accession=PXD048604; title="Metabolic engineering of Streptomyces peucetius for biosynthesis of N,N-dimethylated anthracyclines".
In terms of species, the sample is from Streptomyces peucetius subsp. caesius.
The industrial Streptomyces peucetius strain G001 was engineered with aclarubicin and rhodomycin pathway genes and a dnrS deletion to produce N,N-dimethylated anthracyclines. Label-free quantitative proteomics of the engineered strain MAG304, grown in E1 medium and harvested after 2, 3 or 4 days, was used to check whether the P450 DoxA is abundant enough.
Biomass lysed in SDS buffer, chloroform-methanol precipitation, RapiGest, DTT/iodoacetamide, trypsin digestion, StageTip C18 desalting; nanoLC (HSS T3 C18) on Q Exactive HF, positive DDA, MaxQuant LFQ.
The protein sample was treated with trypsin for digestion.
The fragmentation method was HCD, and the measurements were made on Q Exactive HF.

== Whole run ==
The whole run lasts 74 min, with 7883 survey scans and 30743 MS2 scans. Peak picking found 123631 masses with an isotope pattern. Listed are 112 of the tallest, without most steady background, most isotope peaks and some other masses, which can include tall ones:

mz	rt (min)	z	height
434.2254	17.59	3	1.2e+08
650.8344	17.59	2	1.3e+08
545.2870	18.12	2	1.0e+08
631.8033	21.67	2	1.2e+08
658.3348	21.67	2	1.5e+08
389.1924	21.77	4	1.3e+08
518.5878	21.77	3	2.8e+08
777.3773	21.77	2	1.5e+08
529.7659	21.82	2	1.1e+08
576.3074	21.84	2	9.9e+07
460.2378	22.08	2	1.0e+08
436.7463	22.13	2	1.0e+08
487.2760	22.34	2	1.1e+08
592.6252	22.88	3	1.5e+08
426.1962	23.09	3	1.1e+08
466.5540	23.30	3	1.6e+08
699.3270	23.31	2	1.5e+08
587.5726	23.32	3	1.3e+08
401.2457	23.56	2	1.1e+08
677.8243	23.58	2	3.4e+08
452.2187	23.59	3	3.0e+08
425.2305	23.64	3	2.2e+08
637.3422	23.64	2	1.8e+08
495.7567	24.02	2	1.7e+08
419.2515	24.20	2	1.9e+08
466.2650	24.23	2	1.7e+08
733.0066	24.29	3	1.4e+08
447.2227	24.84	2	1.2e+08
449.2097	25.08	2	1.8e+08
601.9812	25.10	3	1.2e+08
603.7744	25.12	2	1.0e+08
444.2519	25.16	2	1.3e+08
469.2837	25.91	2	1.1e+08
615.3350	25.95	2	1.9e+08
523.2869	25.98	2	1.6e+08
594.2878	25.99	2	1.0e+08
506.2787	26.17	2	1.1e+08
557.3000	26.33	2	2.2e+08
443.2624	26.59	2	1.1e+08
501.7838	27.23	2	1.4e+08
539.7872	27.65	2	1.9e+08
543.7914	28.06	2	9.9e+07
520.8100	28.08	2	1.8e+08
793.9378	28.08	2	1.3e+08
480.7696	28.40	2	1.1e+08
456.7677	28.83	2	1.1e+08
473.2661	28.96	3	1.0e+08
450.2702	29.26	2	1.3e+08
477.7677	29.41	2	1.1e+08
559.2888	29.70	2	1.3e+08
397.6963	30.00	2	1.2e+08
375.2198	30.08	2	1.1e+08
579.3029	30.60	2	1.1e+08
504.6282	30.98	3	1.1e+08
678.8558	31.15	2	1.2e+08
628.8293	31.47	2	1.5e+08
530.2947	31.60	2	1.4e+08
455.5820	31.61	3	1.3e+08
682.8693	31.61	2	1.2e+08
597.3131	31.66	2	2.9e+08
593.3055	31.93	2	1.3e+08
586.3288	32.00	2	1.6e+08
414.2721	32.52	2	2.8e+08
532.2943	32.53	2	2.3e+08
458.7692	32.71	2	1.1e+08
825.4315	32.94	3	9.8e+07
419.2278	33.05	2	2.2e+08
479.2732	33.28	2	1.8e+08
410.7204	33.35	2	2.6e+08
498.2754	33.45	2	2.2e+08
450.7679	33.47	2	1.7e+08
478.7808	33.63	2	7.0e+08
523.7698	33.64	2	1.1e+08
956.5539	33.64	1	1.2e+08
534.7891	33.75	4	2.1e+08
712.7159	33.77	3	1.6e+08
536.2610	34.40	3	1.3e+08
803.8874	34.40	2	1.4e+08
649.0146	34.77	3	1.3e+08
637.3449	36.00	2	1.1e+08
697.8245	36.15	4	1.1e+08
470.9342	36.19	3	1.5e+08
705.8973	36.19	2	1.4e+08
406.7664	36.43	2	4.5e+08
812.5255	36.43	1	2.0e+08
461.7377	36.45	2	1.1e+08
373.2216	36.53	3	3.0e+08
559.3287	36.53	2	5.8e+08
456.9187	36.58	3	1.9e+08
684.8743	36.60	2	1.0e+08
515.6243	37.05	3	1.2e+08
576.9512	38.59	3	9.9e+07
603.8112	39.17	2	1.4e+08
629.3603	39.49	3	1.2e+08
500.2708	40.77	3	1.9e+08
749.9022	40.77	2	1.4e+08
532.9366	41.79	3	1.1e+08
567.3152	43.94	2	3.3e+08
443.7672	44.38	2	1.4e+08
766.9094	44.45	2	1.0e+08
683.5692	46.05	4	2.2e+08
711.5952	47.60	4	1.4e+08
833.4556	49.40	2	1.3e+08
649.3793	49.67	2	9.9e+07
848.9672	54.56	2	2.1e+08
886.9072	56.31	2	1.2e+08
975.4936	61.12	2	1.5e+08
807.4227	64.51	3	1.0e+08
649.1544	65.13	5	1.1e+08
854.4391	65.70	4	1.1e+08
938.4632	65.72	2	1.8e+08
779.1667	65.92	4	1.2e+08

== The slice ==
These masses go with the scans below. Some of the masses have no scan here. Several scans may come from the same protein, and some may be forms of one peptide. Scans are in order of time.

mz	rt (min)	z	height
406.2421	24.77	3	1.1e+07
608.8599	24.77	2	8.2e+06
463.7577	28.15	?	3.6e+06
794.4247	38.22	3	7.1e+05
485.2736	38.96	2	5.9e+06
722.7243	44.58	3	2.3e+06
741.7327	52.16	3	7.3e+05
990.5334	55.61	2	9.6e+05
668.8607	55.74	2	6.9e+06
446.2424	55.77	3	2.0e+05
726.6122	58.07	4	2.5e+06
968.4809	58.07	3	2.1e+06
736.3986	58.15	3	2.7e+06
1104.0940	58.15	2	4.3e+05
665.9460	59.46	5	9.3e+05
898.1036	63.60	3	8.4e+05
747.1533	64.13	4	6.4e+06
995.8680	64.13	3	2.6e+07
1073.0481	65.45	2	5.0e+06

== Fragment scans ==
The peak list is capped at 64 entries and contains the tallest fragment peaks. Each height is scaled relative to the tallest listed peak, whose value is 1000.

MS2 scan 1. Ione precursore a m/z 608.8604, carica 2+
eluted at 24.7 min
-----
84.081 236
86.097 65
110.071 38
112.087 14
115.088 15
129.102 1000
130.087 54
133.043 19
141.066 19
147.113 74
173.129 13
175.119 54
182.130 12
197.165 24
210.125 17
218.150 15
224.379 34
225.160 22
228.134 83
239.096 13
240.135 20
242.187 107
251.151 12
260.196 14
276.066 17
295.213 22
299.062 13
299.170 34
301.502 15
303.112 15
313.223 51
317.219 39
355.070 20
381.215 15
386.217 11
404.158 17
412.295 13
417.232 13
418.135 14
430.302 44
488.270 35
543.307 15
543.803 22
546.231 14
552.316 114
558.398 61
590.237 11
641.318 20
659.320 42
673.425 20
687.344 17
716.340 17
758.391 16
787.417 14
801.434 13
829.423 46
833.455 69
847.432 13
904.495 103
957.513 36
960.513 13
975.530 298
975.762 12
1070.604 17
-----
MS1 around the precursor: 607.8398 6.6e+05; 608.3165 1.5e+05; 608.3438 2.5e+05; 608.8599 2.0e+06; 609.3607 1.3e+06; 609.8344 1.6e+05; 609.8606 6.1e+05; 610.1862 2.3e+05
Explained peaks: 147.11 (y1 +K), 260.20 (y2 +L), 317.22 (y3 +G), 430.30 (y4 +L), 558.40 (y5 +K), 673.43 (y6 +D), 833.46 (y7 +C(+57.02)), 417.23 (y7^2), 904.50 (y8 +A), 975.53 (y9 +A), 488.27 (y9^2), 552.32 (y10^2 +K), 242.19 (b2 +LK), 313.22 (b3 +A), 659.32 (b6 +AC(+57.02)D), 787.42 (b7 +K), 957.51 (b9 +LG), 1070.60 (b10 +L), 129.10 (y1-H2O), 130.09 (y1-NH3), 412.30 (y4-H2O), 543.31 (y10-H2O^2), 543.80 (y10-NH3^2), 225.16 (b2-NH3), 295.21 (b3-H2O), 276.07 (int. C(+57.02)D), 303.11 (int. AAC(+57.02)), 404.16 (int. C(+57.02)DK), 84.08 (immonium K-NH3), 86.10 (immonium L/I), 133.04 (immonium C(cam))
Best candidate: LKAAC(+57.02)DKLGLK (99%)
Source protein: Substrate-binding domain-containing protein (OGH68_29060, A0ABY6IDM4)

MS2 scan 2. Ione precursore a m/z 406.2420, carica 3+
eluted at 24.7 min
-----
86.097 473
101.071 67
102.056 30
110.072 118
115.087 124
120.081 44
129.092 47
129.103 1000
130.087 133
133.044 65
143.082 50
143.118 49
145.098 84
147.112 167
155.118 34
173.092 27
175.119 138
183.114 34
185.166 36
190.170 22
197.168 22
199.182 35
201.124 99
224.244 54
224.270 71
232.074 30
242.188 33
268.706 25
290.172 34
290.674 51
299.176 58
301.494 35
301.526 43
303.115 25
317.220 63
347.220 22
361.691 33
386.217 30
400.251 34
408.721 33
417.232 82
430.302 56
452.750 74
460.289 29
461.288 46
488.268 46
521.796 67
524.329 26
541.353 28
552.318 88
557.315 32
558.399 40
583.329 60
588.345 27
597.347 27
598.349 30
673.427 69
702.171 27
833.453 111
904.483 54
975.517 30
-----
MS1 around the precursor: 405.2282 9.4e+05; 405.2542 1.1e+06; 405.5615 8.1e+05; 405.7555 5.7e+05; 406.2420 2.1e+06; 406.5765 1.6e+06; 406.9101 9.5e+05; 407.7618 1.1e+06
Same neutral mass as scan 1, in a different charge state and at about the same time. Recurring here: scan 1's y5, y6, y7, y7^2, y8, y9, y9^2 and y10^2.
Explained peaks: 147.11 (y1 +K), 317.22 (y3 +GL), 430.30 (y4 +L), 558.40 (y5 +K), 673.43 (y6 +D), 833.45 (y7 +C(+57.02)), 417.23 (y7^2), 904.48 (y8 +A), 452.75 (y8^2), 975.52 (y9 +A), 488.27 (y9^2), 552.32 (y10^2 +K), 242.19 (b2 +LK), 129.10 (y1-H2O), 130.09 (y1-NH3), 408.72 (y7-NH3^2), 303.12 (int. AAC(+57.02)), 86.10 (immonium L/I), 133.04 (immonium C(cam))
Best candidate: LKAAC(+57.02)DKLGLK (99%)
Source protein: Substrate-binding domain-containing protein (OGH68_29060, A0ABY6IDM4)

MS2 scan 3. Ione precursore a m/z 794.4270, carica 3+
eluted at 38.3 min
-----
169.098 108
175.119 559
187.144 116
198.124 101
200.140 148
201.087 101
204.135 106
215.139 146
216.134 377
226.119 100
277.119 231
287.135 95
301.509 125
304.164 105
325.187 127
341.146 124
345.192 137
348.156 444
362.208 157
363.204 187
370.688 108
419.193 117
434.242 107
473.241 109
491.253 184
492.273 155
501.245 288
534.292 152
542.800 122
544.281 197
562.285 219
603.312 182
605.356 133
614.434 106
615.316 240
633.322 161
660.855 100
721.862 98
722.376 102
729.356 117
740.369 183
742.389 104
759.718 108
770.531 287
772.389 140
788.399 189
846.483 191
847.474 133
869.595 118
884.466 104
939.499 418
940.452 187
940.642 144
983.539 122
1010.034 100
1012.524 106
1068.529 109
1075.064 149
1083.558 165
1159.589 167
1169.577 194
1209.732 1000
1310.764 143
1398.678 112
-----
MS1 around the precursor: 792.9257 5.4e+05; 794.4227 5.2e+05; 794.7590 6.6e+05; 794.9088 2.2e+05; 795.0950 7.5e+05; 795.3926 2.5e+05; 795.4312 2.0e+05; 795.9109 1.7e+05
Explained peaks: 175.12 (y1 +R), 614.43 (y5), 770.53 (y7 +GV), 869.60 (y8 +V), 940.64 (y9 +A), 1209.73 (y12 +PGD), 1310.76 (y13 +T), 1010.03 (y21^2), 1083.56 (y22^2 +F), 216.13 (b2 +SK), 363.20 (b3 +F), 434.24 (b4 +A), 200.14 (y3-NH3^2), 1075.06 (y22-NH3^2), 198.12 (b2-H2O), 345.19 (b3-H2O), 341.15 (int. PGDA)
Best candidate: SKFADAAADGHTPGDAVGVVVLKR (90%)

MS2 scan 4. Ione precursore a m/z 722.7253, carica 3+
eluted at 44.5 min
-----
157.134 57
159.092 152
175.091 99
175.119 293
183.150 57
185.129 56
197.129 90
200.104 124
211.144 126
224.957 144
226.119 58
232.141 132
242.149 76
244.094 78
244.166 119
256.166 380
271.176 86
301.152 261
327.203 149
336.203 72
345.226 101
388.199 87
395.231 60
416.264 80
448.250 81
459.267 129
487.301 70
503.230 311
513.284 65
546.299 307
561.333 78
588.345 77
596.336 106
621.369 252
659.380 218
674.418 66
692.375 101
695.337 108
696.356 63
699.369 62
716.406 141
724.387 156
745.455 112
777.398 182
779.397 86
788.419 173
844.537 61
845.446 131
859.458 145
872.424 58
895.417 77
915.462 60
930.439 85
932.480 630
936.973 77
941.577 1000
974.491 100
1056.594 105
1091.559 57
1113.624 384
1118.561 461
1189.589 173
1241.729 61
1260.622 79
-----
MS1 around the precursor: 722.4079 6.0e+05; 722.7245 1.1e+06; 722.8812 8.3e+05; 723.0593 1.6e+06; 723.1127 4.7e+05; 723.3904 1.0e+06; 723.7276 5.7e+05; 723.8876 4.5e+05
Explained peaks: 175.12 (y1 +R), 459.27 (y4 +GVQ), 546.30 (y5 +S), 659.38 (y6 +I), 788.42 (y7 +E), 859.46 (y8 +A), 974.49 (y9 +D), 1260.62 (y12 +TGQ), 777.40 (y15^2 +PPV), 200.10 (b3 +AAG)
Best candidate: AAGISPLPPVTGQDAEISGVQR picked at isotope +3 (90%)
Source protein: Substrate-binding domain-containing protein (OGH68_29060, A0ABY6IDM4)

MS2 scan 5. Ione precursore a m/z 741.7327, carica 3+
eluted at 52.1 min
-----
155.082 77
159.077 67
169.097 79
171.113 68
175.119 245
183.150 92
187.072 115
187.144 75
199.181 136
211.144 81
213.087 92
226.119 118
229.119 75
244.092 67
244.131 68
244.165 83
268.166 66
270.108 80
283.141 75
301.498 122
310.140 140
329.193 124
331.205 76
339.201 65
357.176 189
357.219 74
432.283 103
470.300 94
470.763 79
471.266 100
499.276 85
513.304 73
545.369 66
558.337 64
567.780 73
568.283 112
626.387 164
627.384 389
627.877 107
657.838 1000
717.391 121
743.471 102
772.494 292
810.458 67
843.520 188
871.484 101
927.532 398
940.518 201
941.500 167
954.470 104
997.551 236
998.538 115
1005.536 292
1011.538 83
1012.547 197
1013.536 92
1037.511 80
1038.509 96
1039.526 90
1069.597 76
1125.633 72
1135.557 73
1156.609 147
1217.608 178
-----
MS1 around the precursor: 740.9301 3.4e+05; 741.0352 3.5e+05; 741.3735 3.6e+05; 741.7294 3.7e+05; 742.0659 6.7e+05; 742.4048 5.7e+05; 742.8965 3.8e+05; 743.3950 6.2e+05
Explained peaks: 432.28 (y4), 545.37 (y5 +I), 772.49 (y8 +GGI), 244.13 (b2 +DK), 357.22 (b3 +I), 470.30 (b4 +I), 626.39 (b6 +GV), 226.12 (b2-H2O), 339.20 (b3-H2O)
Best candidate: DKIIGVYSANDGM(+15.99)AGGIITALK (90%)
Source protein: Substrate-binding domain-containing protein (OGH68_29060, A0ABY6IDM4)

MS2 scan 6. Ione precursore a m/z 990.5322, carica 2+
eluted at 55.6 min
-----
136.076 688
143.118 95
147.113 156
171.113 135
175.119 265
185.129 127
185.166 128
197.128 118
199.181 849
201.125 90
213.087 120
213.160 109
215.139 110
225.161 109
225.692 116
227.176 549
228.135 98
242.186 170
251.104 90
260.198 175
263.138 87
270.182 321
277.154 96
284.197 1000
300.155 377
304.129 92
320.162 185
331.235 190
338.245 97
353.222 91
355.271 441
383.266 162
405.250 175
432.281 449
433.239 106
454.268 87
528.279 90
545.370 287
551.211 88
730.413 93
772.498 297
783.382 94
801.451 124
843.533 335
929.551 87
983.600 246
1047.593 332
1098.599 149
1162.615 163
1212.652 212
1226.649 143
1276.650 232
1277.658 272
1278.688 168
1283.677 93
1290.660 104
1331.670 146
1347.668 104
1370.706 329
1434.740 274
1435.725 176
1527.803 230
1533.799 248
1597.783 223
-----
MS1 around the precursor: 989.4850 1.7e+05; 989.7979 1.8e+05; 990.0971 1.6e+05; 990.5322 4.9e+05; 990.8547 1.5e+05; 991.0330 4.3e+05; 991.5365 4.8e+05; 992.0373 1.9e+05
Relative to scan 5, the neutral mass is about 243.13 Da lighter. Recurring here: that scan's y4, y5 and y8. Shifted by that mass: scan 5's b4 to 227.18 (b2 here), b6 to 383.27 (b4 here).
Explained peaks: 147.11 (y1 +K), 260.20 (y2 +L), 331.24 (y3 +A), 432.28 (y4 +T), 545.37 (y5 +I), 772.50 (y8 +GGI), 843.53 (y9 +A), 1047.59 (y11 +GM(+15.99)), 1162.62 (y12 +D), 1276.65 (y13 +N), 1434.74 (y15 +SA), 1597.78 (y16 +Y), 227.18 (b2 +II), 284.20 (b3 +G), 383.27 (b4 +V), 242.19 (y2-H2O), 1533.80 (y16-CH4SO), 199.18 (a2), 355.27 (a4), 143.12 (int. IG-CO), 171.11 (int. IG), 185.13 (int. AL), 197.13 (int. IT-H2O), 215.14 (int. IT), 228.14 (int. GGI), 251.10 (int. YS), 263.14 (int. VY), 270.18 (int. IGV), 320.16 (int. GVY), 136.08 (immonium Y), 1277.66 (y13 iso1)
Best candidate: IIGVYSANDGM(+15.99)AGGIITALK (99%)
Source protein: Substrate-binding domain-containing protein (OGH68_29060, A0ABY6IDM4)

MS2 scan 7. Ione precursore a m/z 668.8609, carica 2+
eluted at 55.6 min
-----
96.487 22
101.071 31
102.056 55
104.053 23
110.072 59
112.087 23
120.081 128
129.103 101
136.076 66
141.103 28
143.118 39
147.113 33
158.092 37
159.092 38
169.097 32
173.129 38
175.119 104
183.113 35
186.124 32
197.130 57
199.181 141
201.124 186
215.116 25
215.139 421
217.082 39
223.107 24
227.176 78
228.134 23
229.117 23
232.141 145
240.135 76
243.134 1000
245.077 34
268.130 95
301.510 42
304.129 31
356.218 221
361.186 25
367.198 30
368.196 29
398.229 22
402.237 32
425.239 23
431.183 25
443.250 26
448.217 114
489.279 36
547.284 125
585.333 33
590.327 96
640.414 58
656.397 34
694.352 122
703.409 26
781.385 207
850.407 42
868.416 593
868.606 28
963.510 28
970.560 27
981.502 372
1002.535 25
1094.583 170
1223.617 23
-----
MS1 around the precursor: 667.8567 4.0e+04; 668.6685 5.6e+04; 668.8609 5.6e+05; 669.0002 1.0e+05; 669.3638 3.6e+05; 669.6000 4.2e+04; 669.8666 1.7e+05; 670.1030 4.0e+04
Explained peaks: 175.12 (y1 +R), 232.14 (y2 +G), 361.19 (y3 +E), 448.22 (y4 +S), 547.28 (y5 +V), 694.35 (y6 +F), 781.39 (y7 +S), 868.42 (y8 +S), 981.50 (y9 +L), 1094.58 (y10 +I), 243.13 (b2 +LE), 356.22 (b3 +I), 158.09 (y1-NH3), 215.12 (y2-NH3), 850.41 (y8-H2O), 215.14 (a2), 173.13 (int. LS-CO), 183.11 (int. LS-H2O), 199.18 (int. IL-CO), 201.12 (int. LS), 217.08 (int. SE), 227.18 (int. IL), 443.25 (int. EILS), 102.06 (immonium E), 112.09 (immonium R-NH3), 120.08 (immonium F)
Best candidate: LEILSSFVSEGR (99%)

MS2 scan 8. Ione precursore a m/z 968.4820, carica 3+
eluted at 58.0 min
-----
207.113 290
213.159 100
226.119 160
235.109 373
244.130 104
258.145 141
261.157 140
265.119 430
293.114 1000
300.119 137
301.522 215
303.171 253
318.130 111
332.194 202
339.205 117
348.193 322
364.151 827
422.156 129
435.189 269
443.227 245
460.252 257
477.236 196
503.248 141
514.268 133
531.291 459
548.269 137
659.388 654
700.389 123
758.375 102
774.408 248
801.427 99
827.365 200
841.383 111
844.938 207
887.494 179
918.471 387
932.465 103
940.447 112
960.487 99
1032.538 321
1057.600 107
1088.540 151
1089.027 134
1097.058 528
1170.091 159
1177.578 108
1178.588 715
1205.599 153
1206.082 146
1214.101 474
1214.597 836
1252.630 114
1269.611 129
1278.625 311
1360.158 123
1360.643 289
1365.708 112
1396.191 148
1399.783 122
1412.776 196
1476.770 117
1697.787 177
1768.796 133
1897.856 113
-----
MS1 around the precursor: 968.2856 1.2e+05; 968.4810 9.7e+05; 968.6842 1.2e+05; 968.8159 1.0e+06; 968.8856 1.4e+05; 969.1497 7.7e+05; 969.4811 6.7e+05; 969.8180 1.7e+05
Explained peaks: 261.16 (y2 +NK), 332.19 (y3 +A), 460.25 (y4 +Q), 531.29 (y5 +A), 659.39 (y6 +K), 774.41 (y7 +D), 887.49 (y8 +L), 1057.60 (y10 +AV), 1399.78 (y12 +RW), 700.39 (y12^2), 801.43 (y14^2 +SD), 844.94 (y15^2 +S), 918.47 (y16^2 +F), 1032.54 (y18^2 +EV), 1097.06 (y19^2 +E), 1178.59 (y20^2 +Y), 1214.10 (y21^2 +A), 1278.63 (y22^2 +E), 1360.16 (y23^2 +Y), 348.19 (b3 +LAY), 477.24 (b4 +E), 548.27 (b5 +A), 244.13 (y2-NH3), 443.23 (y4-NH3), 514.27 (y5-NH3), 1088.54 (y19-NH3^2), 1205.60 (y21-NH3^2), 1269.61 (y22-H2O^2), 207.11 (int. AY-CO), 213.16 (int. VL), 235.11 (int. AY), 265.12 (int. YE-CO), 293.11 (int. YE), 364.15 (int. AYE), 422.16 (int. YEE), 435.19 (int. AYEA), 1214.60 (y21^2 iso1)
Best candidate: LAYEAYEEVFSSDRWAVLDKAQANK (99%)

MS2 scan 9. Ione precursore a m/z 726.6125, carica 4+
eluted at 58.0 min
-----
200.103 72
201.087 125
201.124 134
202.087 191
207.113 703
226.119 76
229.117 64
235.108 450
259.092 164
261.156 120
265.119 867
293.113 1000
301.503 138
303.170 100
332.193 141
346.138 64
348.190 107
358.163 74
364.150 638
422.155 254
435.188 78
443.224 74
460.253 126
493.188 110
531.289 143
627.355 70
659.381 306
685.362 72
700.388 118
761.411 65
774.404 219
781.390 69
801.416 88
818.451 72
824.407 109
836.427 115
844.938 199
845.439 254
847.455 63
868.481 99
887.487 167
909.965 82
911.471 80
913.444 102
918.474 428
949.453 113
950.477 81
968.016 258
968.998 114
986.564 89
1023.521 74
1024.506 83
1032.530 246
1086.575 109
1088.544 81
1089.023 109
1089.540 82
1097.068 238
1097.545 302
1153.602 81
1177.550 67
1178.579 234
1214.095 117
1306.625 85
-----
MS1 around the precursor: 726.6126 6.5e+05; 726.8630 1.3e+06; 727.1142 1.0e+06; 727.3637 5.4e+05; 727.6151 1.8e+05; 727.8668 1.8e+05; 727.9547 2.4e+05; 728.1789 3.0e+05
The same neutral mass as scan 8, in a different charge state and at about the same time. The peaks in common include scan 8's y12^2, y14^2, y15^2, y16^2, y18^2, y19^2, y20^2 and y21^2.
Explained peaks: 261.16 (y2 +NK), 332.19 (y3 +A), 460.25 (y4 +Q), 531.29 (y5 +A), 659.38 (y6 +K), 774.40 (y7 +D), 887.49 (y8 +L), 986.56 (y9 +V), 700.39 (y12^2 +RWA), 801.42 (y14^2 +SD), 844.94 (y15^2 +S), 918.47 (y16^2 +F), 968.02 (y17^2 +V), 1032.53 (y18^2 +E), 1097.07 (y19^2 +E), 1178.58 (y20^2 +Y), 1214.10 (y21^2 +A), 348.19 (b3 +LAY), 443.22 (y4-NH3), 836.43 (y15-NH3^2), 909.97 (y16-NH3^2), 1023.52 (y18-H2O^2), 1088.54 (y19-NH3^2), 346.14 (int. AYE-H2O), 358.16 (int. EEV), 364.15 (int. AYE), 422.16 (int. YEE), 435.19 (int. AYEA), 845.44 (y15^2 iso1)
Best candidate: LAYEAYEEVFSSDRWAVLDKAQANK (99%)

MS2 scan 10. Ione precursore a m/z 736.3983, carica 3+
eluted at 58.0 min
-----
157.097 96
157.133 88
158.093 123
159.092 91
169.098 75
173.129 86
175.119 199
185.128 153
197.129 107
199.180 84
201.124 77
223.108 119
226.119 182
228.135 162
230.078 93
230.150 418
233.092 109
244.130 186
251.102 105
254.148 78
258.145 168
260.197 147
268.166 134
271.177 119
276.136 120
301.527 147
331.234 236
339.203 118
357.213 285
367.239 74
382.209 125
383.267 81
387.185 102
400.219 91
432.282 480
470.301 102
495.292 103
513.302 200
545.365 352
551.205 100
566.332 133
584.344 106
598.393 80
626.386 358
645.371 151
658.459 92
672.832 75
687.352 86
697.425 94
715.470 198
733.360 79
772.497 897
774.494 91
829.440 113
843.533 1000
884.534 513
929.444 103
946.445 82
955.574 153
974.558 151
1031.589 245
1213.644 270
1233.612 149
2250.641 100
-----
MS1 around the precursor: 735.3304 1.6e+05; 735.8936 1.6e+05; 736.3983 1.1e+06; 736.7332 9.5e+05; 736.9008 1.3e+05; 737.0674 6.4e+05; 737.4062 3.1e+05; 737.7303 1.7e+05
Relative to scan 5, this peptide measures about 16.00 Da lighter. The peaks in common include scan 5's b2, b3, b4, b6, y4, y5 and y8.
Explained peaks: 260.20 (y2 +LK), 331.23 (y3 +A), 432.28 (y4 +T), 545.37 (y5 +I), 658.46 (y6 +I), 715.47 (y7 +G), 772.50 (y8 +G), 843.53 (y9 +A), 974.56 (y10 +M), 1031.59 (y11 +G), 244.13 (b2 +DK), 357.21 (b3 +I), 470.30 (b4 +I), 626.39 (b6 +GV), 1233.61 (b12), 226.12 (b2-H2O), 339.20 (b3-H2O), 598.39 (a6), 157.10 (int. GV), 157.13 (int. AL-CO), 185.13 (int. AL), 223.11 (int. YS-CO), 228.14 (int. GGI), 230.08 (int. ND), 233.09 (int. YS-H2O), 251.10 (int. YS), 383.27 (int. IIGV)
Best candidate: DKIIGVYSANDGMAGGIITALK (99%)
Source protein: Substrate-binding domain-containing protein (OGH68_29060, A0ABY6IDM4)

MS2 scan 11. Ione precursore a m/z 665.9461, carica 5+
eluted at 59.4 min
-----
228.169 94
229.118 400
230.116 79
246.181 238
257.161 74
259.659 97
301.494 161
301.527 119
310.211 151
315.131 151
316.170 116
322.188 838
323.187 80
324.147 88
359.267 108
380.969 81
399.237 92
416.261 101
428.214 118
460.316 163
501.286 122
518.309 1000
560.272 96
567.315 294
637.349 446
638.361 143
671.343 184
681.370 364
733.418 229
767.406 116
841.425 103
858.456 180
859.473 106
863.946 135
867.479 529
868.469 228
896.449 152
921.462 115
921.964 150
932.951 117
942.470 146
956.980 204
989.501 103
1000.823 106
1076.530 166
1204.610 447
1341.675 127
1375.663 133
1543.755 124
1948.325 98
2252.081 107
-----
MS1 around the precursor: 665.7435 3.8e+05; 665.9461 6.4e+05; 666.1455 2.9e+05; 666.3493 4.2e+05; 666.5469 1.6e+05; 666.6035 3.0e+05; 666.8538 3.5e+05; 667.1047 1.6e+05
Explained peaks: 246.18 (y2 +VK), 359.27 (y3 +L), 460.32 (y4 +T), 733.42 (y6 +SW), 1204.61 (y11), 1341.68 (y12 +H), 671.34 (y12^2), 896.45 (y15^2 +YTW), 767.41 (b15^2), 989.50 (b27^3), 228.17 (y2-H2O)
Best candidate: LVLDAGAIKDDHTLAYTWHGADEVSWTLVK picked at isotope +1 (60%)
Source protein: SRPBCC family protein (OGH68_09335, A0ABY6I746), if the peptide is right

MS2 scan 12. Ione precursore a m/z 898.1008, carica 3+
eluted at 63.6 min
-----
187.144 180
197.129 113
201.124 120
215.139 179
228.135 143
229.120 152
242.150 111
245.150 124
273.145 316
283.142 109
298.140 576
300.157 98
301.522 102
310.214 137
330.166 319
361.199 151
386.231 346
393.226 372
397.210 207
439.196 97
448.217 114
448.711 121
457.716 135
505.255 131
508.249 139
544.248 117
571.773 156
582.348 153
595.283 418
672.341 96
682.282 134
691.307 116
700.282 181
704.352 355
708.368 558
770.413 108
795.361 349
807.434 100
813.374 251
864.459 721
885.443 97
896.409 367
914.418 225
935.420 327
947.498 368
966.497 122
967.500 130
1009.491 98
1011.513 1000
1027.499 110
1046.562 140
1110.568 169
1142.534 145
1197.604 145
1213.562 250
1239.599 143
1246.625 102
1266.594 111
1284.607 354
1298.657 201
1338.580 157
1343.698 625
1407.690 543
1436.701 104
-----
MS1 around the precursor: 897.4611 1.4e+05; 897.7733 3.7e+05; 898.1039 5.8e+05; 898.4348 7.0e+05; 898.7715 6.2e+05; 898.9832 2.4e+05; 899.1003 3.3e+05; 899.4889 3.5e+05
Explained peaks: 393.23 (y3 +FAR), 508.25 (y4 +D), 595.28 (y5 +S), 298.14 (y5^2), 708.37 (y6 +I), 807.43 (y7 +V), 864.46 (y8 +G), 1011.51 (y9 +M(+15.99)), 1110.57 (y10 +V), 1239.60 (y11 +E), 1407.69 (y13 +PA), 704.35 (y13^2), 439.20 (b4), 700.28 (b7 +SSS), 813.37 (b8 +I), 914.42 (b9 +T), 457.72 (b9^2), 1027.50 (b10 +I), 1142.53 (b11 +D), 571.77 (b11^2), 1213.56 (b12 +A), 1284.61 (b13 +A), 947.50 (y9-CH4SO), 1046.56 (y10-CH4SO), 1343.70 (y13-CH4SO), 682.28 (b7-H2O), 795.36 (b8-H2O), 896.41 (b9-H2O), 448.71 (b9-H2O^2), 1009.49 (b10-H2O), 505.26 (b10-H2O^2), 1266.59 (b13-H2O), 187.14 (int. IT-CO), 197.13 (int. IT-H2O), 201.12 (int. SI), 215.14 (int. IT), 229.12 (int. ID), 300.16 (int. IDA), 330.17 (int. TID), 397.21 (int. PAEV), 544.25 (int. PAEVM(+15.99))
Best candidate: AEHTSSSITIDAAPAEVM(+15.99)GVISDFAR picked at isotope +1 (90%)
Source protein: SRPBCC family protein (OGH68_09335, A0ABY6I746)

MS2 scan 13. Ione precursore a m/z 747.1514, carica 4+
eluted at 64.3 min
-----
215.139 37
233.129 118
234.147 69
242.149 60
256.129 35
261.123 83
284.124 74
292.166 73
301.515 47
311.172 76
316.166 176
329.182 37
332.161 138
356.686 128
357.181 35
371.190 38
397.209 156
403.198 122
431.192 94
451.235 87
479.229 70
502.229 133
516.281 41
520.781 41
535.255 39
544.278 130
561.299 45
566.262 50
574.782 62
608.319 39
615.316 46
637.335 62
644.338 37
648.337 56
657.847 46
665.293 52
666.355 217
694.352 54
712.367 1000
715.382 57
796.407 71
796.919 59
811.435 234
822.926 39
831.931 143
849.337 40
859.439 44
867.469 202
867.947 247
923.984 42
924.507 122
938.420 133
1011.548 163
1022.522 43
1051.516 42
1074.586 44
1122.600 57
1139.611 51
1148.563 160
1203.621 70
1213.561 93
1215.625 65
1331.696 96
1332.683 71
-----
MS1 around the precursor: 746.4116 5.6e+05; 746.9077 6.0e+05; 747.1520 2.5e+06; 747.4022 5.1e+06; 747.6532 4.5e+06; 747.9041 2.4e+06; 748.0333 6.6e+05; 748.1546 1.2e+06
Explained peaks: 234.15 (y2 +SK), 397.21 (y3 +Y), 544.28 (y4 +F), 615.32 (y5 +A), 712.37 (y6 +P), 356.69 (y6^2), 811.44 (y7 +V), 924.51 (y8 +L), 1011.55 (y9 +S), 1139.61 (y10 +Q), 292.17 (b2 +YK), 535.26 (b4 +QD), 648.34 (b5 +L), 1074.59 (b10), 1203.62 (b11 +E), 1331.70 (b12 +Q), 666.36 (b12^2), 796.41 (b14^2 +PY), 831.93 (b15^2 +A), 923.98 (b17^2 +AI), 694.35 (y6-H2O), 1122.60 (y10-NH3), 561.30 (y10-H2O^2), 403.20 (b3-NH3), 657.85 (b12-NH3^2), 822.93 (b15-H2O^2), 1022.52 (b19-H2O^2), 233.13 (int. PY-CO), 242.15 (int. IQ), 261.12 (int. PY), 311.17 (int. IQS-H2O), 316.17 (int. PAF), 329.18 (int. IQS), 332.16 (int. PYA), 371.19 (int. IEQ), 479.23 (int. PAFY), 516.28 (int. PYAAI), 566.26 (int. PAFYS), 644.34 (int. PYAAIQ)
Best candidate: YKQDLGKGAIEQPYAAIQSLVPAFYSK (99%)

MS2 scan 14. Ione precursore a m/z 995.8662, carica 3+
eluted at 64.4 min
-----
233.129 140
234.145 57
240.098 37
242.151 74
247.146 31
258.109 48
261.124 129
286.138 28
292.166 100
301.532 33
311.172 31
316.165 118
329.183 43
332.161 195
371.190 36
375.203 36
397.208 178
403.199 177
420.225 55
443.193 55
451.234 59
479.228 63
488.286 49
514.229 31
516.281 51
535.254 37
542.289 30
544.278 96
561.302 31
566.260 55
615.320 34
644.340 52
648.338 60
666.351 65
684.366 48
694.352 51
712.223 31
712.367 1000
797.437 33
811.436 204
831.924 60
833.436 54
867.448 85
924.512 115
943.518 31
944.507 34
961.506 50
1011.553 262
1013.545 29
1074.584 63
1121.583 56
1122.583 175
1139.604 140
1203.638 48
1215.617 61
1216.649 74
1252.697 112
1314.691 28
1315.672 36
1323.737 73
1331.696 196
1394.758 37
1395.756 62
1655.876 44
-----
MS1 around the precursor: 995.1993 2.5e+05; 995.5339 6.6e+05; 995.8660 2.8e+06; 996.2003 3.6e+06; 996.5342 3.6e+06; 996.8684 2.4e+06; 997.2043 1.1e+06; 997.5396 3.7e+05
The same neutral mass as scan 13, at another charge and at about the same time. Shared peaks include that scan's y3, y4, y5, y6, y7, y8, y9 and y10.
Explained peaks: 234.15 (y2 +SK), 397.21 (y3 +Y), 544.28 (y4 +F), 615.32 (y5 +A), 712.37 (y6 +P), 811.44 (y7 +V), 924.51 (y8 +L), 1011.55 (y9 +S), 1139.60 (y10 +Q), 1252.70 (y11 +I), 1323.74 (y12 +A), 1394.76 (y13 +A), 292.17 (b2 +YK), 420.23 (b3 +Q), 535.25 (b4 +D), 648.34 (b5 +L), 961.51 (b9), 1074.58 (b10 +I), 1203.64 (b11 +E), 1331.70 (b12 +Q), 666.35 (b12^2), 831.92 (b15^2 +PYA), 867.45 (b16^2 +A), 694.35 (y6-H2O), 1121.58 (y10-H2O), 1122.58 (y10-NH3), 561.30 (y10-H2O^2), 403.20 (b3-NH3), 233.13 (int. PY-CO), 240.10 (int. EQ-H2O), 242.15 (int. IQ), 258.11 (int. EQ), 261.12 (int. PY), 286.14 (int. DLG), 311.17 (int. IQS-H2O), 316.17 (int. PAF), 329.18 (int. IQS), 332.16 (int. PYA), 371.19 (int. IEQ), 479.23 (int. PAFY), 516.28 (int. PYAAI), 566.26 (int. PAFYS), 644.34 (int. PYAAIQ), 1395.76 (y13 iso1)
Best candidate: YKQDLGKGAIEQPYAAIQSLVPAFYSK (99%)

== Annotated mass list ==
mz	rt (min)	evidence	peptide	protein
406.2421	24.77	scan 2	LKAAC(+57.02)DKLGLK	Substrate-binding domain-containing protein (A0ABY6IDM4)
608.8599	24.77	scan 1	LKAAC(+57.02)DKLGLK	Substrate-binding domain-containing protein (A0ABY6IDM4)
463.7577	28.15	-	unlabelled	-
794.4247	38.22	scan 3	SKFADAAADGHTPGDAVGVVVLKR	-
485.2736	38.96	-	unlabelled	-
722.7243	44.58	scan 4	AAGISPLPPVTGQDAEISGVQR picked at isotope +3	Substrate-binding domain-containing protein (A0ABY6IDM4)
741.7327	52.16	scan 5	DKIIGVYSANDGM(+15.99)AGGIITALK	Substrate-binding domain-containing protein (A0ABY6IDM4)
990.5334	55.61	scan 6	IIGVYSANDGM(+15.99)AGGIITALK	Substrate-binding domain-containing protein (A0ABY6IDM4)
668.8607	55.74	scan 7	LEILSSFVSEGR	-
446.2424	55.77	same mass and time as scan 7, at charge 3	LEILSSFVSEGR	-
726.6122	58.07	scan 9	LAYEAYEEVFSSDRWAVLDKAQANK	-
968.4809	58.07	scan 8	LAYEAYEEVFSSDRWAVLDKAQANK	-
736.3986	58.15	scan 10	DKIIGVYSANDGMAGGIITALK	Substrate-binding domain-containing protein (A0ABY6IDM4)
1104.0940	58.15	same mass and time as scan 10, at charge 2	DKIIGVYSANDGMAGGIITALK	Substrate-binding domain-containing protein (A0ABY6IDM4)
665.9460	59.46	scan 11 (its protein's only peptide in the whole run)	LVLDAGAIKDDHTLAYTWHGADEVSWTLVK picked at isotope +1 (uncertain)	SRPBCC family protein (A0ABY6I746), if the peptide is right (rests on one peptide)
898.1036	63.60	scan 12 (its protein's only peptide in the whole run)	AEHTSSSITIDAAPAEVM(+15.99)GVISDFAR picked at isotope +1	SRPBCC family protein (A0ABY6I746) (rests on one peptide)
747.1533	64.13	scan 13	YKQDLGKGAIEQPYAAIQSLVPAFYSK	-
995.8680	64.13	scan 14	YKQDLGKGAIEQPYAAIQSLVPAFYSK	-
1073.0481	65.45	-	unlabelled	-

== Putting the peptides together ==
- Scans 1, 2, 4, 5, 6 and 10: 4 peptides of Substrate-binding domain-containing protein (OGH68_29060, A0ABY6IDM4). These scans cover residues 232-275 and 360-370 of its 370 residues.